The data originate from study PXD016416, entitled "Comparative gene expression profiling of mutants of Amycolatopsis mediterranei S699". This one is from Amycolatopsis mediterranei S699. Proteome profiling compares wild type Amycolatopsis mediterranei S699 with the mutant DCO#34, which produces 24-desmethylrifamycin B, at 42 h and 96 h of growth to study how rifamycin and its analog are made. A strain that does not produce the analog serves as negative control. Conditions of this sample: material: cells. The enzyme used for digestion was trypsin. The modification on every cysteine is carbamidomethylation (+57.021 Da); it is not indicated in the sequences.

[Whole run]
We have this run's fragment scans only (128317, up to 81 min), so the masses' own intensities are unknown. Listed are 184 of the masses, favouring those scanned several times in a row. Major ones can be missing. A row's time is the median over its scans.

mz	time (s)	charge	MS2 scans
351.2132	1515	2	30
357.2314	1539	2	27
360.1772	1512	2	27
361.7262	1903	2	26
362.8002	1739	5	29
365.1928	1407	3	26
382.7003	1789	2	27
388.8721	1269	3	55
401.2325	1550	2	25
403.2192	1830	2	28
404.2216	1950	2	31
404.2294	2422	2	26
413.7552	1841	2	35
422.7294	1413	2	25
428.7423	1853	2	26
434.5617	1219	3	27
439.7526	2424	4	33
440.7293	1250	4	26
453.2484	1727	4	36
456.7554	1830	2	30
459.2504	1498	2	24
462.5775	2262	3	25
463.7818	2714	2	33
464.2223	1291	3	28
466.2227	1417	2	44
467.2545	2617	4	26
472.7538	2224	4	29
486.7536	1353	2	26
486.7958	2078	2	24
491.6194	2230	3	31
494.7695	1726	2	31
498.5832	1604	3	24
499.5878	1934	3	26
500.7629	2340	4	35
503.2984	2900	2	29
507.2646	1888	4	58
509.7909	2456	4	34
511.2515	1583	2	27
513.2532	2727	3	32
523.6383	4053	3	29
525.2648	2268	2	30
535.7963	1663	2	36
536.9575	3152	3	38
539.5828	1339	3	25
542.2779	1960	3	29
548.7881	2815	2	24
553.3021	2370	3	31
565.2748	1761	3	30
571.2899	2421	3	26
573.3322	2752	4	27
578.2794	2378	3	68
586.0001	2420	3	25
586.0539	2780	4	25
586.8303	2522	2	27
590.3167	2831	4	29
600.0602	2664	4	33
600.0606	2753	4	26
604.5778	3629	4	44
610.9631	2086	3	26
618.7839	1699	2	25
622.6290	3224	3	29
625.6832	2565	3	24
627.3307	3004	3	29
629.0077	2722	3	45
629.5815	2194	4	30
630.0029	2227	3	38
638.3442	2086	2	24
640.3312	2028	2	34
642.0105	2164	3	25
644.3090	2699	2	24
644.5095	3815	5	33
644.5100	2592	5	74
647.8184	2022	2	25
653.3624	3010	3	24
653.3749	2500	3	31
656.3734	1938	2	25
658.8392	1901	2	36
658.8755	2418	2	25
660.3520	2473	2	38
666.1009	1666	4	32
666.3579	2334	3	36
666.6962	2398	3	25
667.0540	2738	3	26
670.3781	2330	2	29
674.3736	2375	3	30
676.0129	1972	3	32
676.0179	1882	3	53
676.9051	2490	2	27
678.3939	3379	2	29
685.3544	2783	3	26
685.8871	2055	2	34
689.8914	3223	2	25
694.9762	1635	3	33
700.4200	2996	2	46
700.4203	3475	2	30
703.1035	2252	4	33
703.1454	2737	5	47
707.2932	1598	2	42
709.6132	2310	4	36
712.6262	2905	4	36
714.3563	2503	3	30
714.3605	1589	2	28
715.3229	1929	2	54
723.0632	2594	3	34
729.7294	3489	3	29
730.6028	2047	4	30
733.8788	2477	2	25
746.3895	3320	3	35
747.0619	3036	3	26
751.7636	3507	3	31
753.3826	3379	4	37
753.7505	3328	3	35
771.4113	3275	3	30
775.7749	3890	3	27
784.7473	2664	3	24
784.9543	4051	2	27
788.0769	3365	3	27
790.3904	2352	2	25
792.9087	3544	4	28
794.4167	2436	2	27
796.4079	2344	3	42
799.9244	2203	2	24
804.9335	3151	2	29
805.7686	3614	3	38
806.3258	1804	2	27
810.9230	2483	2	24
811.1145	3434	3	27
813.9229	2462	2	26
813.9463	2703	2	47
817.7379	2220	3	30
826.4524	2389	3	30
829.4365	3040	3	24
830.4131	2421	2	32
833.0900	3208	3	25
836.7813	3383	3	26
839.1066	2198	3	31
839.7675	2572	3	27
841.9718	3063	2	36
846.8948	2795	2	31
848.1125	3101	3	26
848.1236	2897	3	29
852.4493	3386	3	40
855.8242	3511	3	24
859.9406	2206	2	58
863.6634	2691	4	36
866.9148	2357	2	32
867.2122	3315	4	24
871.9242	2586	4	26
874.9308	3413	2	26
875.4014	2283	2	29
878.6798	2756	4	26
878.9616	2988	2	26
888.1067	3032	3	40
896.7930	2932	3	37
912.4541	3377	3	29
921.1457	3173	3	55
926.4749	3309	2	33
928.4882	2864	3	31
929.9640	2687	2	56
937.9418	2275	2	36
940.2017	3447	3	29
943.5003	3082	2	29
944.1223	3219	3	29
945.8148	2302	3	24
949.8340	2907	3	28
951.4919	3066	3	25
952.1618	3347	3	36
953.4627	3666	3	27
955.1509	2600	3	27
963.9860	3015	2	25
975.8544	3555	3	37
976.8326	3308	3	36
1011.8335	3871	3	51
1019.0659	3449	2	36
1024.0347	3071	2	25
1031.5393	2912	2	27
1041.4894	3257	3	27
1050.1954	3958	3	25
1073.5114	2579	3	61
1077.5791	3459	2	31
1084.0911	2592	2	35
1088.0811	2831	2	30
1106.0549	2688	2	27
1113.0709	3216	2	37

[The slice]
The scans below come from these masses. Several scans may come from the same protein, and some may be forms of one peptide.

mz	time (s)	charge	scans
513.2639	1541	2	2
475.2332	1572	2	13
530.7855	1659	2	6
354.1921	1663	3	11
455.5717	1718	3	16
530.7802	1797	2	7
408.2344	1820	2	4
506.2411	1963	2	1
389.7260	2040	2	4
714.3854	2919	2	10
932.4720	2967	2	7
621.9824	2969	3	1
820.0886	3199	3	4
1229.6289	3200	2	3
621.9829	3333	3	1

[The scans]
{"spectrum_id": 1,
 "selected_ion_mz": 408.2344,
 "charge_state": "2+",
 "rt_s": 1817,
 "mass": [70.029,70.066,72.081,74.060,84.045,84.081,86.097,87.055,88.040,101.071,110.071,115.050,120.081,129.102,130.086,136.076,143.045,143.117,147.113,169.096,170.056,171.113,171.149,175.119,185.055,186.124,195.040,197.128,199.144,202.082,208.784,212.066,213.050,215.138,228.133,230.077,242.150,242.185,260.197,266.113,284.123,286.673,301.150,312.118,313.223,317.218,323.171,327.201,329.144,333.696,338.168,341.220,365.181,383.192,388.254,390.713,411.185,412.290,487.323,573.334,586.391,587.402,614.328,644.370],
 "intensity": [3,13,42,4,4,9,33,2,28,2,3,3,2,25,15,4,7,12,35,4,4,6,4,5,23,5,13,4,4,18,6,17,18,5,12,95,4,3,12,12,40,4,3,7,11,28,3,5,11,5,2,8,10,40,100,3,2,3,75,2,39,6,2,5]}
Explained peaks:
| m/z | ion |
|---|---|
| 147.113 | y1 +K |
| 260.197 | y2 +L |
| 317.218 | y3 +G |
| 388.254 | y4 +A |
| 487.323 | y5 +V |
| 586.391 | y6 +V |
| 230.077 | b2 +DN |
| 329.144 | b3 +V |
| 129.102 | y1-H2O |
| 130.086 | y1-NH3 |
| 242.185 | y2-H2O |
| 212.066 | b2-H2O |
| 213.050 | b2-NH3 |
| 312.118 | b3-NH3 |
| 411.185 | b4-NH3 |
| 88.040 | a1 |
| 202.082 | a2 |
| 301.150 | a3 |
| 143.117 | int(VA-CO) |
| 171.113 | int(VA) |
| 171.149 | int(VV-CO) |
| 199.144 | int(VV) |
| 228.133 | int(VAG) |
| 242.150 | int(AGL) |
| 327.201 | int(VVAG) |
| 341.220 | int(VAGL) |
| 72.081 | imm(V) |
| 84.081 | imm(K-NH3) |
| 86.097 | imm(L/I) |
| 87.055 | imm(N) |
Match: DNVVAGLK
Est. probability: 99%
Other candidates: none
Protein: Phosphate ABC transporter ATPase (RAM_46180, A0A9R0P7E6)

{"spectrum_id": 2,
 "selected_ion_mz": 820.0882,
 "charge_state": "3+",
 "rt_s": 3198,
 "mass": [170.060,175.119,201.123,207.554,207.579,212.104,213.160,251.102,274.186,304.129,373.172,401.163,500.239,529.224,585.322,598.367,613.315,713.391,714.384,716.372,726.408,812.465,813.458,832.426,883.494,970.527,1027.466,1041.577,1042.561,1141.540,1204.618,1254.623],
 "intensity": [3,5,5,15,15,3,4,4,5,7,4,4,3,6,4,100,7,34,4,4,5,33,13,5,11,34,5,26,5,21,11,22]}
Explained peaks:
| m/z | ion |
|---|---|
| 175.119 | y1 +R |
| 274.186 | y2 +V |
| 598.367 | y5 +PVQ |
| 713.391 | y6 +D |
| 812.465 | y7 +V |
| 883.494 | y8 +A |
| 970.527 | y9 +S |
| 1041.577 | y10 +A |
| 1204.618 | y11 +Y |
| 716.372 | y13(2+) +NI |
| 401.163 | b4 |
| 500.239 | b5 +V |
| 613.315 | b6 +L |
| 726.408 | b7 +L |
| 1141.540 | b11 |
| 1254.623 | b12 +I |
| 201.123 | a2 |
| 373.172 | a4 |
| 585.322 | a6 |
| 213.160 | int(VL) |
Match: VEGDVLLDGENIYASAVDPVQVR
Est. probability: 99%
Other candidates: none
Protein: Phosphate ABC transporter ATPase (RAM_46180, A0A9R0P7E6)

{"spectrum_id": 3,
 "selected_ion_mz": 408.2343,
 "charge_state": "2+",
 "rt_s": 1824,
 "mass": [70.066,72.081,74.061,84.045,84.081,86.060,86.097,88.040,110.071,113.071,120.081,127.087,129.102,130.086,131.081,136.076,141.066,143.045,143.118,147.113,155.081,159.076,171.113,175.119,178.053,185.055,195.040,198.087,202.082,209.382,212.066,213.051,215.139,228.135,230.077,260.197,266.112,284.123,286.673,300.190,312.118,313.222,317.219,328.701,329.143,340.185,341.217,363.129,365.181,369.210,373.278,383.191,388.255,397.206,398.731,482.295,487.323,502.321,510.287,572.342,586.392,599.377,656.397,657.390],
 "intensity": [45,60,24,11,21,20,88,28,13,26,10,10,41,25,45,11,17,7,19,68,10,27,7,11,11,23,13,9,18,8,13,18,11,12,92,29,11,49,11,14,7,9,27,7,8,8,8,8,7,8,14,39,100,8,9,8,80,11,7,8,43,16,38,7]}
The same precursor as scan 1 and at about the same time. Recurring here: scan 1's b2, b3, y1, y2, y3, y4, y5 and y6.
Explained peaks:
| m/z | ion |
|---|---|
| 147.113 | y1 +K |
| 260.197 | y2 +L |
| 317.219 | y3 +G |
| 388.255 | y4 +A |
| 487.323 | y5 +V |
| 586.392 | y6 +V |
| 230.077 | b2 +DN |
| 329.143 | b3 +V |
| 129.102 | y1-H2O |
| 130.086 | y1-NH3 |
| 300.190 | y3-NH3 |
| 212.066 | b2-H2O |
| 213.051 | b2-NH3 |
| 312.118 | b3-NH3 |
| 88.040 | a1 |
| 202.082 | a2 |
| 143.118 | int(VA-CO) |
| 171.113 | int(VA) |
| 228.135 | int(VAG) |
| 341.217 | int(VAGL) |
| 72.081 | imm(V) |
| 84.081 | imm(K-NH3) |
| 86.097 | imm(L/I) |
Match: DNVVAGLK
Est. probability: 99%
Other candidates: none
Protein: Phosphate ABC transporter ATPase (RAM_46180, A0A9R0P7E6)

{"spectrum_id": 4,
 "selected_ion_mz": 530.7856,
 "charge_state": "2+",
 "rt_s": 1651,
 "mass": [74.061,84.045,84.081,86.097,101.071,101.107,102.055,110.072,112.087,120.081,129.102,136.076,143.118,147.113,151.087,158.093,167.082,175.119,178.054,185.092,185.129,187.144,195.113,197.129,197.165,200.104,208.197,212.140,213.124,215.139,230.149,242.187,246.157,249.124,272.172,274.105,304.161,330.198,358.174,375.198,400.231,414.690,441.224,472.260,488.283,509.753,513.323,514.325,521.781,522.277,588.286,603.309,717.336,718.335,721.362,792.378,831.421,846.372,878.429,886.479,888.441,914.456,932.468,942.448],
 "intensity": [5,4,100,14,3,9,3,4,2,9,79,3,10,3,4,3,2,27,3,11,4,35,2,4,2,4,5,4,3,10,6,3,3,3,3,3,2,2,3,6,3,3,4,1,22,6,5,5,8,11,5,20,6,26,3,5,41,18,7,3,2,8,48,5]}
Explained peaks:
| m/z | ion |
|---|---|
| 175.119 | y1 +R |
| 304.161 | y2 +E |
| 375.198 | y3 +A |
| 488.283 | y4 +I |
| 603.309 | y5 +D |
| 718.335 | y6 +D |
| 831.421 | y7 +L |
| 932.468 | y8 +T |
| 230.149 | b2 +KT |
| 158.093 | y1-NH3 |
| 358.174 | y3-NH3 |
| 914.456 | y8-H2O |
| 212.140 | b2-H2O |
| 213.124 | b2-NH3 |
| 101.107 | a1 |
| 521.781 | p-H2O(2+) |
| 522.277 | p-NH3(2+) |
| 74.061 | imm(T) |
| 84.045 | imm(E-H2O) |
| 84.081 | imm(K-NH3) |
| 86.097 | imm(L/I) |
| 102.055 | imm(E) |
| 112.087 | imm(R-NH3) |
Match: KTLDDIAER
Est. probability: 99%
Other candidates: none
Protein: Phosphate ABC transporter ATPase (RAM_46180, A0A9R0P7E6)

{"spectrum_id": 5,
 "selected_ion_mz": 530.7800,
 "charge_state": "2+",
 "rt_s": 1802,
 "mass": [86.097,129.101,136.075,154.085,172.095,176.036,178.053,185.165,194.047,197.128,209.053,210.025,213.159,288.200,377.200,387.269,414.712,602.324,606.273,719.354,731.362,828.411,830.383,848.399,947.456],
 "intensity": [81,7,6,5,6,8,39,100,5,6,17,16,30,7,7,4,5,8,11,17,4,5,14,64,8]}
Explained peaks:
| m/z | ion |
|---|---|
| 377.200 | y3 +TEK |
| 606.273 | y5 +ND |
| 719.354 | y6 +L |
| 848.399 | y7 +E |
| 947.456 | y8 +V |
| 213.159 | b2 +LV |
| 129.101 | y1-H2O |
| 830.383 | y7-H2O |
| 185.165 | a2 |
| 86.097 | imm(L/I) |
Match: LVELNDTEK
Est. probability: 99%
Other candidates: none
Protein: Phosphate ABC transporter ATPase (RAM_46180, A0A9R0P7E6)

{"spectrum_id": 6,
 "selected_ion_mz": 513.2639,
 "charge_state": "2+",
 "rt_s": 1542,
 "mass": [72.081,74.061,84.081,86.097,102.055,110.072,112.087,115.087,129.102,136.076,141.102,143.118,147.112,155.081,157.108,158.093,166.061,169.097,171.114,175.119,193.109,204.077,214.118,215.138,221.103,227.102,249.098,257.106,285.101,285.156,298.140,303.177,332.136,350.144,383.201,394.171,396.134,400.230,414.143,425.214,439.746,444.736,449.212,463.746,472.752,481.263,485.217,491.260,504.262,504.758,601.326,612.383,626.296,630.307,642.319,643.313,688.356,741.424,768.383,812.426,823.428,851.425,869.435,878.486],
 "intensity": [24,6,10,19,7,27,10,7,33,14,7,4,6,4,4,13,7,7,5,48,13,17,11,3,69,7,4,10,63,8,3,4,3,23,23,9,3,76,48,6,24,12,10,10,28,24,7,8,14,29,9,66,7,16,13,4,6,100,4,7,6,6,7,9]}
Explained peaks:
| m/z | ion |
|---|---|
| 175.119 | y1 +R |
| 303.177 | y3 +GA |
| 400.230 | y4 +P |
| 612.383 | y6 +VI |
| 741.424 | y7 +E |
| 878.486 | y8 +H |
| 439.746 | y8(2+) |
| 285.101 | b2 +M[+15.9949]H |
| 414.143 | b3 +E |
| 257.106 | b4(2+) +V |
| 626.296 | b5 +I |
| 157.108 | y1-H2O |
| 158.093 | y1-NH3 |
| 383.201 | y4-NH3 |
| 221.103 | b2-CH4SO |
| 350.144 | b3-CH4SO |
| 396.134 | b3-H2O |
| 449.212 | b4-CH4SO |
| 481.263 | p-CH4SO(2+) |
| 504.262 | p-H2O(2+) |
| 155.081 | int(PG) |
| 72.081 | imm(V) |
| 86.097 | imm(L/I) |
| 102.055 | imm(E) |
| 110.072 | imm(H) |
| 112.087 | imm(R-NH3) |
Match: M[+15.9949]HEVIPGAR
Est. probability: 99%
Other candidates: none
Protein: Phosphate ABC transporter ATPase (RAM_46180, A0A9R0P7E6)

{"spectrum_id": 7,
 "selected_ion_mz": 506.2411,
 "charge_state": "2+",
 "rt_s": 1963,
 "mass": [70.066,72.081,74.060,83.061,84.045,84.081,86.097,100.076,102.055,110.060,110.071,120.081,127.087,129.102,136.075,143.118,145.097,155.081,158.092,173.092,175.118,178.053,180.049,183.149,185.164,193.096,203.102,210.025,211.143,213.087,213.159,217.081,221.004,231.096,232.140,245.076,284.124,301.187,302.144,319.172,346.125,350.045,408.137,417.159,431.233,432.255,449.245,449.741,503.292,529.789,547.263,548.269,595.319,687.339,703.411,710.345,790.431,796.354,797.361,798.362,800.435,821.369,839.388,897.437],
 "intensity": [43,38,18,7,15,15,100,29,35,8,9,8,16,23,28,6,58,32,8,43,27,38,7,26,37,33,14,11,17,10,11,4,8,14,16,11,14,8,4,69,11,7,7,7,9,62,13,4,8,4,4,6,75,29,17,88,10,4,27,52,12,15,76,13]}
Explained peaks:
| m/z | ion |
|---|---|
| 175.118 | y1 +R |
| 232.140 | y2 +G |
| 319.172 | y3 +S |
| 432.255 | y4 +I |
| 595.319 | y5 +Y |
| 710.345 | y6 +D |
| 839.388 | y7 +E |
| 173.092 | b2 +AT |
| 417.159 | b4 +ED |
| 158.092 | y1-NH3 |
| 302.144 | y3-NH3 |
| 821.369 | y7-H2O |
| 155.081 | b2-H2O |
| 284.124 | b3-H2O |
| 145.097 | a2 |
| 203.102 | int(TE-CO) |
| 213.087 | int(TE-H2O) |
| 217.081 | int(ED-CO) |
| 231.096 | int(TE) |
| 245.076 | int(ED) |
| 346.125 | int(TED) |
| 408.137 | int(EDY) |
| 74.060 | imm(T) |
| 84.045 | imm(E-H2O) |
| 86.097 | imm(L/I) |
| 102.055 | imm(E) |
| 136.075 | imm(Y) |
Match: ATEDYISGR
Est. probability: 99%
Other candidates: none
Protein: Phosphate ABC transporter ATPase (RAM_46180, A0A9R0P7E6)

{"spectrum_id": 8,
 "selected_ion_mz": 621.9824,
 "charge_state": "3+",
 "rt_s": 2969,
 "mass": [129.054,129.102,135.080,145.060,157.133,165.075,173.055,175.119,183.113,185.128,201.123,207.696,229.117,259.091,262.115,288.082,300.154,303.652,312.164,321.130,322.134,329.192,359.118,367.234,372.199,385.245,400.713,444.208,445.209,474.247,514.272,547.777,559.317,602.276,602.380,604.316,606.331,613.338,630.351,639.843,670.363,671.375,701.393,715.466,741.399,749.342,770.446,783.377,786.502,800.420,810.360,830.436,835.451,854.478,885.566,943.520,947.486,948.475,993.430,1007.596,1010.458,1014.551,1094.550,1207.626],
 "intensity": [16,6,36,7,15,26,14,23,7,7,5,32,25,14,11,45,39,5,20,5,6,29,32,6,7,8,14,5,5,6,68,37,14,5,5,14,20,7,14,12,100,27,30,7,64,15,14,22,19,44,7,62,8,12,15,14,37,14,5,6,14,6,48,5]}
Explained peaks:
| m/z | ion |
|---|---|
| 175.119 | y1 +R |
| 329.192 | y3 +PG |
| 514.272 | y5 +GQ |
| 613.338 | y6 +V |
| 670.363 | y7 +G |
| 741.399 | y8 +A |
| 854.478 | y9 +L |
| 602.276 | b6 |
| 749.342 | b7 +F |
| 1010.458 | b9 +FN |
| 312.164 | y3-NH3 |
| 993.430 | b9-NH3 |
Match: VSDQTAFFNLAGVGQPGR
Est. probability: 99%
Other candidates: none
Protein: Phosphate ABC transporter ATPase (RAM_46180, A0A9R0P7E6)

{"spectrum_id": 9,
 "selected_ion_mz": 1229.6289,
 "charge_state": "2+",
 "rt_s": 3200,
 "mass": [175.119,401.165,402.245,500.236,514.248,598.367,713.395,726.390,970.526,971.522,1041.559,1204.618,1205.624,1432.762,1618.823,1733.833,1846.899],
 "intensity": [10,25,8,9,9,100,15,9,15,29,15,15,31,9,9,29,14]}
Same neutral mass as scan 2, at another charge and at about the same time. Shared peaks include that scan's b4, b5, y1, y5, y6, y9, y10 and y11.
Explained peaks:
| m/z | ion |
|---|---|
| 175.119 | y1 +R |
| 402.245 | y3 +QV |
| 598.367 | y5 +PV |
| 713.395 | y6 +D |
| 970.526 | y9 +SAV |
| 1041.559 | y10 +A |
| 1204.618 | y11 +Y |
| 401.165 | b4 |
| 500.236 | b5 +V |
| 726.390 | b7 +LL |
Match: VEGDVLLDGENIYASAVDPVQVR
Est. probability: 90%
Other candidates: none
Protein: Phosphate ABC transporter ATPase (RAM_46180, A0A9R0P7E6)

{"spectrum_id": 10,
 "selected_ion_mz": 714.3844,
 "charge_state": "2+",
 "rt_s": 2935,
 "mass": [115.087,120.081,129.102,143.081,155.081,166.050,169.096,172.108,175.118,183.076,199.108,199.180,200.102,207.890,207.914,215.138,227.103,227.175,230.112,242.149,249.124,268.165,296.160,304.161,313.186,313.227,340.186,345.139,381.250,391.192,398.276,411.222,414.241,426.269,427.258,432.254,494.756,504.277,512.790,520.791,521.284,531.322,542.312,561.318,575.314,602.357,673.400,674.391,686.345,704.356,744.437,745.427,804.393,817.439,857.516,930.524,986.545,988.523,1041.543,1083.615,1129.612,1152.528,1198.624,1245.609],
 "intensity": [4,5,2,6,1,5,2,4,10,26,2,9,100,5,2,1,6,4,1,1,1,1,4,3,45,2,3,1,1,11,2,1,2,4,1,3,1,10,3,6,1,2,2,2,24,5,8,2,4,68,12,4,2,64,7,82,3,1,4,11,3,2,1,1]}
Explained peaks:
| m/z | ion |
|---|---|
| 175.118 | y1 +R |
| 432.254 | y4 +SAV |
| 531.322 | y5 +V |
| 602.357 | y6 +A |
| 673.400 | y7 +A |
| 744.437 | y8 +A |
| 857.516 | y9 +L |
| 986.545 | y10 +E |
| 1083.615 | y11 +P |
| 542.312 | y11(2+) |
| 1198.624 | y12 +D |
| 143.081 | b2 +AA |
| 230.112 | b3 +S |
| 345.139 | b4 +D |
| 414.241 | y4-H2O |
| 115.087 | a2 |
Match: AASDPELAAAVSAVR
Est. probability: 90%
Other candidates: none
Protein: MarR family transcriptional regulator (RAM_04845, A0A9R0U6C4)

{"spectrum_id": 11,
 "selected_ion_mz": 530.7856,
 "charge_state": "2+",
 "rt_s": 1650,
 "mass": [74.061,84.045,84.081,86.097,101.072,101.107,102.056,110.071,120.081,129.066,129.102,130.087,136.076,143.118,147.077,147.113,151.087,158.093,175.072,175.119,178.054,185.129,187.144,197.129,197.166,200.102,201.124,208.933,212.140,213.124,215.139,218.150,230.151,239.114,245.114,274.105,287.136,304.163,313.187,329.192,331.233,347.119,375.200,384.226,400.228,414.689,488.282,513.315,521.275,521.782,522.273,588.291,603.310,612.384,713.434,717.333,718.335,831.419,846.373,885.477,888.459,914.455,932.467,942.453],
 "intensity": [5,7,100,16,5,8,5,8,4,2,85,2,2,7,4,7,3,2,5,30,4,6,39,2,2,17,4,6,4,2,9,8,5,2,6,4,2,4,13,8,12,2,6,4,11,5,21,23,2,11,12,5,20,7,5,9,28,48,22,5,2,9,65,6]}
Same precursor as scan 4 and at about the same time. The peaks in common include that scan's y1, y2, y3, y4, y5, y6, y7 and y8.
Explained peaks:
| m/z | ion |
|---|---|
| 175.119 | y1 +R |
| 304.163 | y2 +E |
| 375.200 | y3 +A |
| 488.282 | y4 +I |
| 603.310 | y5 +D |
| 718.335 | y6 +D |
| 831.419 | y7 +L |
| 932.467 | y8 +T |
| 230.151 | b2 +KT |
| 158.093 | y1-NH3 |
| 287.136 | y2-NH3 |
| 914.455 | y8-H2O |
| 212.140 | b2-H2O |
| 213.124 | b2-NH3 |
| 101.107 | a1 |
| 521.782 | p-H2O(2+) |
| 522.273 | p-NH3(2+) |
| 74.061 | imm(T) |
| 84.045 | imm(E-H2O) |
| 84.081 | imm(K-NH3) |
| 86.097 | imm(L/I) |
| 102.056 | imm(E) |
Match: KTLDDIAER
Est. probability: 99%
Other candidates: none
Protein: Phosphate ABC transporter ATPase (RAM_46180, A0A9R0P7E6)
Probably co-isolated: SSGDTVLAPGR [z=2] - b2 175.072, y3 329.192, b4 347.119, y4 400.228, y5 513.315, y6 612.384, y7 713.434, y9 885.477

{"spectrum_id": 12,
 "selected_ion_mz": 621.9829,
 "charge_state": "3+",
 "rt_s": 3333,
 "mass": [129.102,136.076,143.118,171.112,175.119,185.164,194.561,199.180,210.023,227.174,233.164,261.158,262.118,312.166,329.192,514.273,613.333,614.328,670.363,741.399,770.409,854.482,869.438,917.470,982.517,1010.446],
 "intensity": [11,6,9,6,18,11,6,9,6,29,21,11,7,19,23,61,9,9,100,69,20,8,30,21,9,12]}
Same precursor as scan 8, but 6 min later. Recurring here: scan 8's b9, y1, y3, y5, y6, y7, y8 and y9.
Explained peaks:
| m/z | ion |
|---|---|
| 175.119 | y1 +R |
| 329.192 | y3 +PG |
| 514.273 | y5 +GQ |
| 613.333 | y6 +V |
| 670.363 | y7 +G |
| 741.399 | y8 +A |
| 854.482 | y9 +L |
| 1010.446 | b9 |
| 312.166 | y3-NH3 |
| 262.118 | int(FN) |
Match: VSDQTAFFNLAGVGQPGR
Est. probability: 90%
Other candidates: none
Protein: Phosphate ABC transporter ATPase (RAM_46180, A0A9R0P7E6)

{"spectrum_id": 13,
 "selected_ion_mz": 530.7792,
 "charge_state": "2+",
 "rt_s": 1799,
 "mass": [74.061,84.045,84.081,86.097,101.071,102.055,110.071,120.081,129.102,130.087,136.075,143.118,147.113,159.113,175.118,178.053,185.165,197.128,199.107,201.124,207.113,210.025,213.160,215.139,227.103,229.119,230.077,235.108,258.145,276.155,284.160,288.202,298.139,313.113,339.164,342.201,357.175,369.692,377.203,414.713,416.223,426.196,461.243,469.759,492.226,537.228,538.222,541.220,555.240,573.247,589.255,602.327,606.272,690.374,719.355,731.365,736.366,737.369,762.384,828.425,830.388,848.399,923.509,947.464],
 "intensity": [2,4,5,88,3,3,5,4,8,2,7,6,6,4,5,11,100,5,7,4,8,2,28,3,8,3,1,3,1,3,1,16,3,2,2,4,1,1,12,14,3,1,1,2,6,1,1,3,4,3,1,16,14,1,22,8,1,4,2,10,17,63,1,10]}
Same precursor as scan 5 and at about the same time. The peaks in common include scan 5's b2, y3, y5, y6, y7 and y8.
Explained peaks:
| m/z | ion |
|---|---|
| 147.113 | y1 +K |
| 276.155 | y2 +E |
| 377.203 | y3 +T |
| 492.226 | y4 +D |
| 606.272 | y5 +N |
| 719.355 | y6 +L |
| 848.399 | y7 +E |
| 947.464 | y8 +V |
| 213.160 | b2 +LV |
| 342.201 | b3 +E |
| 129.102 | y1-H2O |
| 130.087 | y1-NH3 |
| 258.145 | y2-H2O |
| 830.388 | y7-H2O |
| 185.165 | a2 |
| 201.124 | int(VE-CO) |
| 229.119 | int(VE) |
| 230.077 | int(ND) |
| 339.164 | int(ELN-H2O) |
| 357.175 | int(ELN) |
| 74.061 | imm(T) |
| 84.045 | imm(E-H2O) |
| 84.081 | imm(K-NH3) |
| 86.097 | imm(L/I) |
| 102.055 | imm(E) |
Match: LVELNDTEK
Est. probability: 99%
Other candidates: none
Protein: Phosphate ABC transporter ATPase (RAM_46180, A0A9R0P7E6)

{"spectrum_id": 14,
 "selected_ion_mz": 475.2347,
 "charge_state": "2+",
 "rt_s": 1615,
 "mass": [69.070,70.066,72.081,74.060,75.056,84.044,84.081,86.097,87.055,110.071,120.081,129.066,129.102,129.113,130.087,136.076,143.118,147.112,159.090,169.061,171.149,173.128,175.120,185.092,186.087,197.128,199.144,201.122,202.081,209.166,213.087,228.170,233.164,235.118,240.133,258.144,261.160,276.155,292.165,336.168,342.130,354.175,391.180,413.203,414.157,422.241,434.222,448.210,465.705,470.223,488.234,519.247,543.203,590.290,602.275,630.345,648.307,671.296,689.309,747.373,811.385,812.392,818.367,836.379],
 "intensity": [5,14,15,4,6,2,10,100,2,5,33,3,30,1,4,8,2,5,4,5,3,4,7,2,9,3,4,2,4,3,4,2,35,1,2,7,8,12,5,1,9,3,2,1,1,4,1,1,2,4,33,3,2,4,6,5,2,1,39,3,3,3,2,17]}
Explained peaks:
| m/z | ion |
|---|---|
| 147.112 | y1 +K |
| 276.155 | y2 +E |
| 391.180 | y3 +D |
| 488.234 | y4 +P |
| 602.275 | y5 +N |
| 689.309 | y6 +S |
| 836.379 | y7 +F |
| 261.160 | b2 +IF |
| 129.102 | y1-H2O |
| 130.087 | y1-NH3 |
| 258.144 | y2-H2O |
| 470.223 | y4-H2O |
| 671.296 | y6-H2O |
| 818.367 | y7-H2O |
| 233.164 | a2 |
| 185.092 | int(PD-CO) |
| 202.081 | int(SN) |
| 213.087 | int(PD) |
| 342.130 | int(PDE) |
| 70.066 | imm(P) |
| 84.044 | imm(E-H2O) |
| 84.081 | imm(K-NH3) |
| 86.097 | imm(L/I) |
| 87.055 | imm(N) |
| 120.081 | imm(F) |
Match: IFSNPDEK
Est. probability: 99%
Other candidates: none
Protein: Phosphate ABC transporter ATPase (RAM_46180, A0A9R0P7E6)

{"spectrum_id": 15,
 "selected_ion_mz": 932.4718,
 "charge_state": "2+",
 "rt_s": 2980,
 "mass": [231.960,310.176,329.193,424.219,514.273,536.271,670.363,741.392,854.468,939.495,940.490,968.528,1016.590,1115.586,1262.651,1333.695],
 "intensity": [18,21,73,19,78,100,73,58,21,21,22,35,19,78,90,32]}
The same neutral mass as scan 12, at another charge, but 6 min earlier. Shared peaks include scan 12's y3, y5, y7, y8 and y9.
Explained peaks:
| m/z | ion |
|---|---|
| 329.193 | y3 +PGR |
| 514.273 | y5 +GQ |
| 670.363 | y7 +GV |
| 741.392 | y8 +A |
| 854.468 | y9 +L |
| 968.528 | y10 +N |
| 1115.586 | y11 +F |
| 1262.651 | y12 +F |
| 1333.695 | y13 +A |
Match: VSDQTAFFNLAGVGQPGR
Est. probability: 99%
Other candidates: none
Protein: Phosphate ABC transporter ATPase (RAM_46180, A0A9R0P7E6)

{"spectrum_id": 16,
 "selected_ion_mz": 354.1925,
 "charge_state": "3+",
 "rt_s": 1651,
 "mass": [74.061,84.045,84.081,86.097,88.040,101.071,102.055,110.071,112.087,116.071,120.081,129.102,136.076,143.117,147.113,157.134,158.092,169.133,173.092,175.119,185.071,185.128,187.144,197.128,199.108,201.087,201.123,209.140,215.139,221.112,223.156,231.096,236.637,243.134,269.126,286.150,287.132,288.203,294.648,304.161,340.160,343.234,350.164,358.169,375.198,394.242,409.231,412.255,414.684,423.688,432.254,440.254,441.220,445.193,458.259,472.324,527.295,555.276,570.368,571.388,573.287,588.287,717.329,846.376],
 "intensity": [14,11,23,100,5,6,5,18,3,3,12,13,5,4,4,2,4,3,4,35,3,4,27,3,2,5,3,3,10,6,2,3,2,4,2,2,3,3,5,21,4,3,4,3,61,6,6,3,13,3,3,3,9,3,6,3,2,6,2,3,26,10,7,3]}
The same neutral mass as scan 4, at another charge and at about the same time. Shared peaks include scan 4's y1, y2 and y3.
Explained peaks:
| m/z | ion |
|---|---|
| 175.119 | y1 +R |
| 304.161 | y2 +E |
| 375.198 | y3 +A |
| 343.234 | b3 +KTL |
| 458.259 | b4 +D |
| 573.287 | b5 +D |
| 158.092 | y1-NH3 |
| 286.150 | y2-H2O |
| 287.132 | y2-NH3 |
| 358.169 | y3-NH3 |
| 440.254 | b4-H2O |
| 555.276 | b5-H2O |
| 157.134 | int(IA-CO) |
| 173.092 | int(AE-CO) |
| 185.128 | int(IA) |
| 201.087 | int(AE) |
| 445.193 | int(TLDD) |
| 74.061 | imm(T) |
| 84.045 | imm(E-H2O) |
| 84.081 | imm(K-NH3) |
| 86.097 | imm(L/I) |
| 88.040 | imm(D) |
| 102.055 | imm(E) |
| 112.087 | imm(R-NH3) |
Match: KTLDDIAER
Est. probability: 99%
Other candidates: none
Protein: Phosphate ABC transporter ATPase (RAM_46180, A0A9R0P7E6)
Probably co-isolated: TLEEFHER [z=3] - b2 215.139, y3 441.220, y4 588.287, y5 717.329, y6 846.376

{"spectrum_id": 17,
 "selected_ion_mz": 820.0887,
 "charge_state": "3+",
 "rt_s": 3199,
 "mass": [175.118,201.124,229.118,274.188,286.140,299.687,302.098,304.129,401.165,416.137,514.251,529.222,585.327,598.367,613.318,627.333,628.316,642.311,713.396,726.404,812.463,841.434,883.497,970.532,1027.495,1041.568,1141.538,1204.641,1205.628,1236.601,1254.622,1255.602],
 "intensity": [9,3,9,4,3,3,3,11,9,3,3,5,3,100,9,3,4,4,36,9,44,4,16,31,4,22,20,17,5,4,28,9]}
The same neutral mass as scan 9, at another charge and at about the same time. The peaks in common include that scan's b4, b7, y1, y5, y6, y9, y10 and y11.
Explained peaks:
| m/z | ion |
|---|---|
| 175.118 | y1 +R |
| 274.188 | y2 +V |
| 598.367 | y5 +PVQ |
| 299.687 | y5(2+) |
| 713.396 | y6 +D |
| 812.463 | y7 +V |
| 883.497 | y8 +A |
| 970.532 | y9 +S |
| 1041.568 | y10 +A |
| 1204.641 | y11 +Y |
| 229.118 | b2 +VE |
| 286.140 | b3 +G |
| 401.165 | b4 +D |
| 613.318 | b6 +VL |
| 726.404 | b7 +L |
| 841.434 | b8 +D |
| 1027.495 | b10 +GE |
| 1141.538 | b11 +N |
| 1254.622 | b12 +I |
| 1236.601 | b12-H2O |
| 201.124 | a2 |
| 585.327 | a6 |
| 302.098 | int(EGD) |
Match: VEGDVLLDGENIYASAVDPVQVR
Est. probability: 99%
Other candidates: none
Protein: Phosphate ABC transporter ATPase (RAM_46180, A0A9R0P7E6)

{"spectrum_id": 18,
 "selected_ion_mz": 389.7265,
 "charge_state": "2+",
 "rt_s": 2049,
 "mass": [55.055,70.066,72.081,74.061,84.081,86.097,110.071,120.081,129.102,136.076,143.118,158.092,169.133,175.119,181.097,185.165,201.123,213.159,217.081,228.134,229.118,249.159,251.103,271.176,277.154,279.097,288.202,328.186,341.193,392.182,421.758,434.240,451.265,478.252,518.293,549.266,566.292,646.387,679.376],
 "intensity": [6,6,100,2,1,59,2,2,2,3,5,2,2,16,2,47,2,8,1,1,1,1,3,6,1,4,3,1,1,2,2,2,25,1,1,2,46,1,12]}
Explained peaks: nothing assigned
Match: not identified

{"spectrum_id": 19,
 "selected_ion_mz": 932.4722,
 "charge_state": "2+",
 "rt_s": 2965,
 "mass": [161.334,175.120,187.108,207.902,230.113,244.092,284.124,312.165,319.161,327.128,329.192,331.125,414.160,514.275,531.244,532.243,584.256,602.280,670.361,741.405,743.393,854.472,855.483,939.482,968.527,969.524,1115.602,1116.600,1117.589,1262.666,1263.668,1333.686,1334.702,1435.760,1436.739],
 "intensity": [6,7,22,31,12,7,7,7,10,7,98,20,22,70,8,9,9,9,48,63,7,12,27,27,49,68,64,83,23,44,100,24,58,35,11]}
The same precursor as scan 15 and at about the same time. Recurring here: that scan's y5, y7, y8, y9, y10, y11, y12 and y13.
Explained peaks:
| m/z | ion |
|---|---|
| 175.120 | y1 +R |
| 329.192 | y3 +PG |
| 514.275 | y5 +GQ |
| 670.361 | y7 +GV |
| 741.405 | y8 +A |
| 854.472 | y9 +L |
| 968.527 | y10 +N |
| 1115.602 | y11 +F |
| 1262.666 | y12 +F |
| 1333.686 | y13 +A |
| 187.108 | b2 +VS |
| 531.244 | b5 +DQT |
| 602.280 | b6 +A |
| 312.165 | y3-NH3 |
| 284.124 | b3-H2O |
| 584.256 | b6-H2O |
| 230.113 | int(QT) |
| 244.092 | int(DQ) |
| 331.125 | int(SDQ) |
| 1116.600 | y11 M+1 |
Match: VSDQTAFFNLAGVGQPGR
Est. probability: 99%
Other candidates: none
Protein: Phosphate ABC transporter ATPase (RAM_46180, A0A9R0P7E6)

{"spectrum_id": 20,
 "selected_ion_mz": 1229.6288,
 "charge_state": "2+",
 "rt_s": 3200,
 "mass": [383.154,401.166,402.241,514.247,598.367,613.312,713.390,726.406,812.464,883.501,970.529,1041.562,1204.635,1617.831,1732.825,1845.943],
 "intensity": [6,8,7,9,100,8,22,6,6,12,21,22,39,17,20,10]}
Same precursor as scan 9 and at about the same time. Shared peaks include scan 9's b4, b7, y3, y5, y6, y9, y10 and y11.
Explained peaks:
| m/z | ion |
|---|---|
| 402.241 | y3 +QVR |
| 598.367 | y5 +PV |
| 713.390 | y6 +D |
| 812.464 | y7 +V |
| 883.501 | y8 +A |
| 970.529 | y9 +S |
| 1041.562 | y10 +A |
| 1204.635 | y11 +Y |
| 1617.831 | y15 |
| 1732.825 | y16 +D |
| 1845.943 | y17 +L |
| 401.166 | b4 |
| 613.312 | b6 +VL |
| 726.406 | b7 +L |
| 383.154 | b4-H2O |
Match: VEGDVLLDGENIYASAVDPVQVR
Est. probability: 99%
Other candidates: none
Protein: Phosphate ABC transporter ATPase (RAM_46180, A0A9R0P7E6)

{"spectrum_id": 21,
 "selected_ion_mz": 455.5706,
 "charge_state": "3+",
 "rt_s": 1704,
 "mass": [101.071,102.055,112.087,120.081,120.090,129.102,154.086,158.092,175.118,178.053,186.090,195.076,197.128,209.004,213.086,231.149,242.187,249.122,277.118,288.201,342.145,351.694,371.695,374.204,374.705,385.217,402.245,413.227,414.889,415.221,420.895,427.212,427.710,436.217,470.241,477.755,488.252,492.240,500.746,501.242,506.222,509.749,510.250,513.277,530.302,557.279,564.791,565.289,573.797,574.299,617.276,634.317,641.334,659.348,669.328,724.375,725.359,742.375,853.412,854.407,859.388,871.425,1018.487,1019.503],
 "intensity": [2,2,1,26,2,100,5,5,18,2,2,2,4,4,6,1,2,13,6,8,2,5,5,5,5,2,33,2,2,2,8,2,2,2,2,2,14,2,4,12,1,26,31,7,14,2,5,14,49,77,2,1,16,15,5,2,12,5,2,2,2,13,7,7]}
Explained peaks: nothing assigned
Match: unknown

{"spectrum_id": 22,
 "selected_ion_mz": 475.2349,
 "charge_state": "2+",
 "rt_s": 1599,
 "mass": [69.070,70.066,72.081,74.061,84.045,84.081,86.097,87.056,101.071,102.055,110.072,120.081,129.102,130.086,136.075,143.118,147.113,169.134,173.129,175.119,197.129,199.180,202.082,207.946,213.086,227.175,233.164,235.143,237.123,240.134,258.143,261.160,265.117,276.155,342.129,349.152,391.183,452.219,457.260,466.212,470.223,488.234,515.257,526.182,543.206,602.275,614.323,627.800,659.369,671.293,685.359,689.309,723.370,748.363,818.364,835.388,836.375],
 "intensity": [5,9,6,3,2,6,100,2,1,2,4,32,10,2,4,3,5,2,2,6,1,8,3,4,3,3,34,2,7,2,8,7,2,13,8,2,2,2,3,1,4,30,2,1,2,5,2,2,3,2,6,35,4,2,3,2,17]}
Same precursor as scan 14 and at about the same time. The peaks in common include scan 14's b2, y1, y2, y3, y4, y5, y6 and y7.
Explained peaks:
| m/z | ion |
|---|---|
| 147.113 | y1 +K |
| 276.155 | y2 +E |
| 391.183 | y3 +D |
| 488.234 | y4 +P |
| 602.275 | y5 +N |
| 689.309 | y6 +S |
| 836.375 | y7 +F |
| 261.160 | b2 +IF |
| 129.102 | y1-H2O |
| 130.086 | y1-NH3 |
| 258.143 | y2-H2O |
| 470.223 | y4-H2O |
| 671.293 | y6-H2O |
| 818.364 | y7-H2O |
| 233.164 | a2 |
| 202.082 | int(SN) |
| 213.086 | int(PD) |
| 342.129 | int(PDE) |
| 349.152 | int(FSN) |
| 70.066 | imm(P) |
| 84.045 | imm(E-H2O) |
| 84.081 | imm(K-NH3) |
| 86.097 | imm(L/I) |
| 87.056 | imm(N) |
| 102.055 | imm(E) |
| 120.081 | imm(F) |
Match: IFSNPDEK
Est. probability: 99%
Other candidates: none
Protein: Phosphate ABC transporter ATPase (RAM_46180, A0A9R0P7E6)

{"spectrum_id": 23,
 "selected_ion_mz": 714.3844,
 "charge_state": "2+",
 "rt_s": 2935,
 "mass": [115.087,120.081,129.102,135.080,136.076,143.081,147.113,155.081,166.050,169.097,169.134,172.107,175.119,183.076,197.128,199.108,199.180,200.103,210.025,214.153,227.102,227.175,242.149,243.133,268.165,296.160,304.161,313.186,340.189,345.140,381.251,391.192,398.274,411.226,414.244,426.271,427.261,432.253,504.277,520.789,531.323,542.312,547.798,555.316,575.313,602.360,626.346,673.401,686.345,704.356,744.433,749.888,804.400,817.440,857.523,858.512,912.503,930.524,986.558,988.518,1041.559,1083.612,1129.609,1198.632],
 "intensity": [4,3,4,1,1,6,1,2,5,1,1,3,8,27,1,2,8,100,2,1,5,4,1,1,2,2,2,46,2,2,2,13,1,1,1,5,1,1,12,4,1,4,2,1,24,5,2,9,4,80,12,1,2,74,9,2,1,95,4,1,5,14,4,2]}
Same precursor as scan 10 and at about the same time. Recurring here: that scan's y6, y7, y8, y9, y10, y11, y11(2+) and y12.
Explained peaks:
| m/z | ion |
|---|---|
| 175.119 | y1 +R |
| 432.253 | y4 +SAV |
| 531.323 | y5 +V |
| 602.360 | y6 +A |
| 673.401 | y7 +A |
| 744.433 | y8 +A |
| 857.523 | y9 +L |
| 986.558 | y10 +E |
| 1083.612 | y11 +P |
| 542.312 | y11(2+) |
| 1198.632 | y12 +D |
| 143.081 | b2 +AA |
| 345.140 | b4 +SD |
| 414.244 | y4-H2O |
| 115.087 | a2 |
Match: AASDPELAAAVSAVR
Est. probability: 90%
Other candidates: none
Protein: MarR family transcriptional regulator (RAM_04845, A0A9R0U6C4)

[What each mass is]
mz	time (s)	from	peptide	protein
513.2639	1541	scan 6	M[+15.9949]HEVIPGAR	Phosphate ABC transporter ATPase (A0A9R0P7E6)
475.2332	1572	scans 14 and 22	IFSNPDEK	Phosphate ABC transporter ATPase (A0A9R0P7E6)
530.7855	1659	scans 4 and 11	KTLDDIAER	Phosphate ABC transporter ATPase (A0A9R0P7E6)
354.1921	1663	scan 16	KTLDDIAER	Phosphate ABC transporter ATPase (A0A9R0P7E6)
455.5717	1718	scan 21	unknown	-
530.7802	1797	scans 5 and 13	LVELNDTEK	Phosphate ABC transporter ATPase (A0A9R0P7E6)
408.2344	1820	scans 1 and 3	DNVVAGLK	Phosphate ABC transporter ATPase (A0A9R0P7E6)
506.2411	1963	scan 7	ATEDYISGR	Phosphate ABC transporter ATPase (A0A9R0P7E6)
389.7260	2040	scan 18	unknown	-
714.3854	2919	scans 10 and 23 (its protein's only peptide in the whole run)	AASDPELAAAVSAVR	MarR family transcriptional regulator (A0A9R0U6C4) (rests on one peptide)
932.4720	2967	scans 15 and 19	VSDQTAFFNLAGVGQPGR	Phosphate ABC transporter ATPase (A0A9R0P7E6)
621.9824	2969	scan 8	VSDQTAFFNLAGVGQPGR	Phosphate ABC transporter ATPase (A0A9R0P7E6)
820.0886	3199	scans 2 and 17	VEGDVLLDGENIYASAVDPVQVR	Phosphate ABC transporter ATPase (A0A9R0P7E6)
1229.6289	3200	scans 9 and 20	VEGDVLLDGENIYASAVDPVQVR	Phosphate ABC transporter ATPase (A0A9R0P7E6)
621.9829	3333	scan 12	VSDQTAFFNLAGVGQPGR	Phosphate ABC transporter ATPase (A0A9R0P7E6)

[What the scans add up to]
- Scans 1, 2, 3, 4, 5, 6, 7, 8, 9, 11, 12, 13, 14, 15, 16, 17, 19, 20 and 22: 8 peptides of Phosphate ABC transporter ATPase (RAM_46180, A0A9R0P7E6). These scans cover residues 53-84, 104-111, 119-127 and 213-256 of its 258 residues.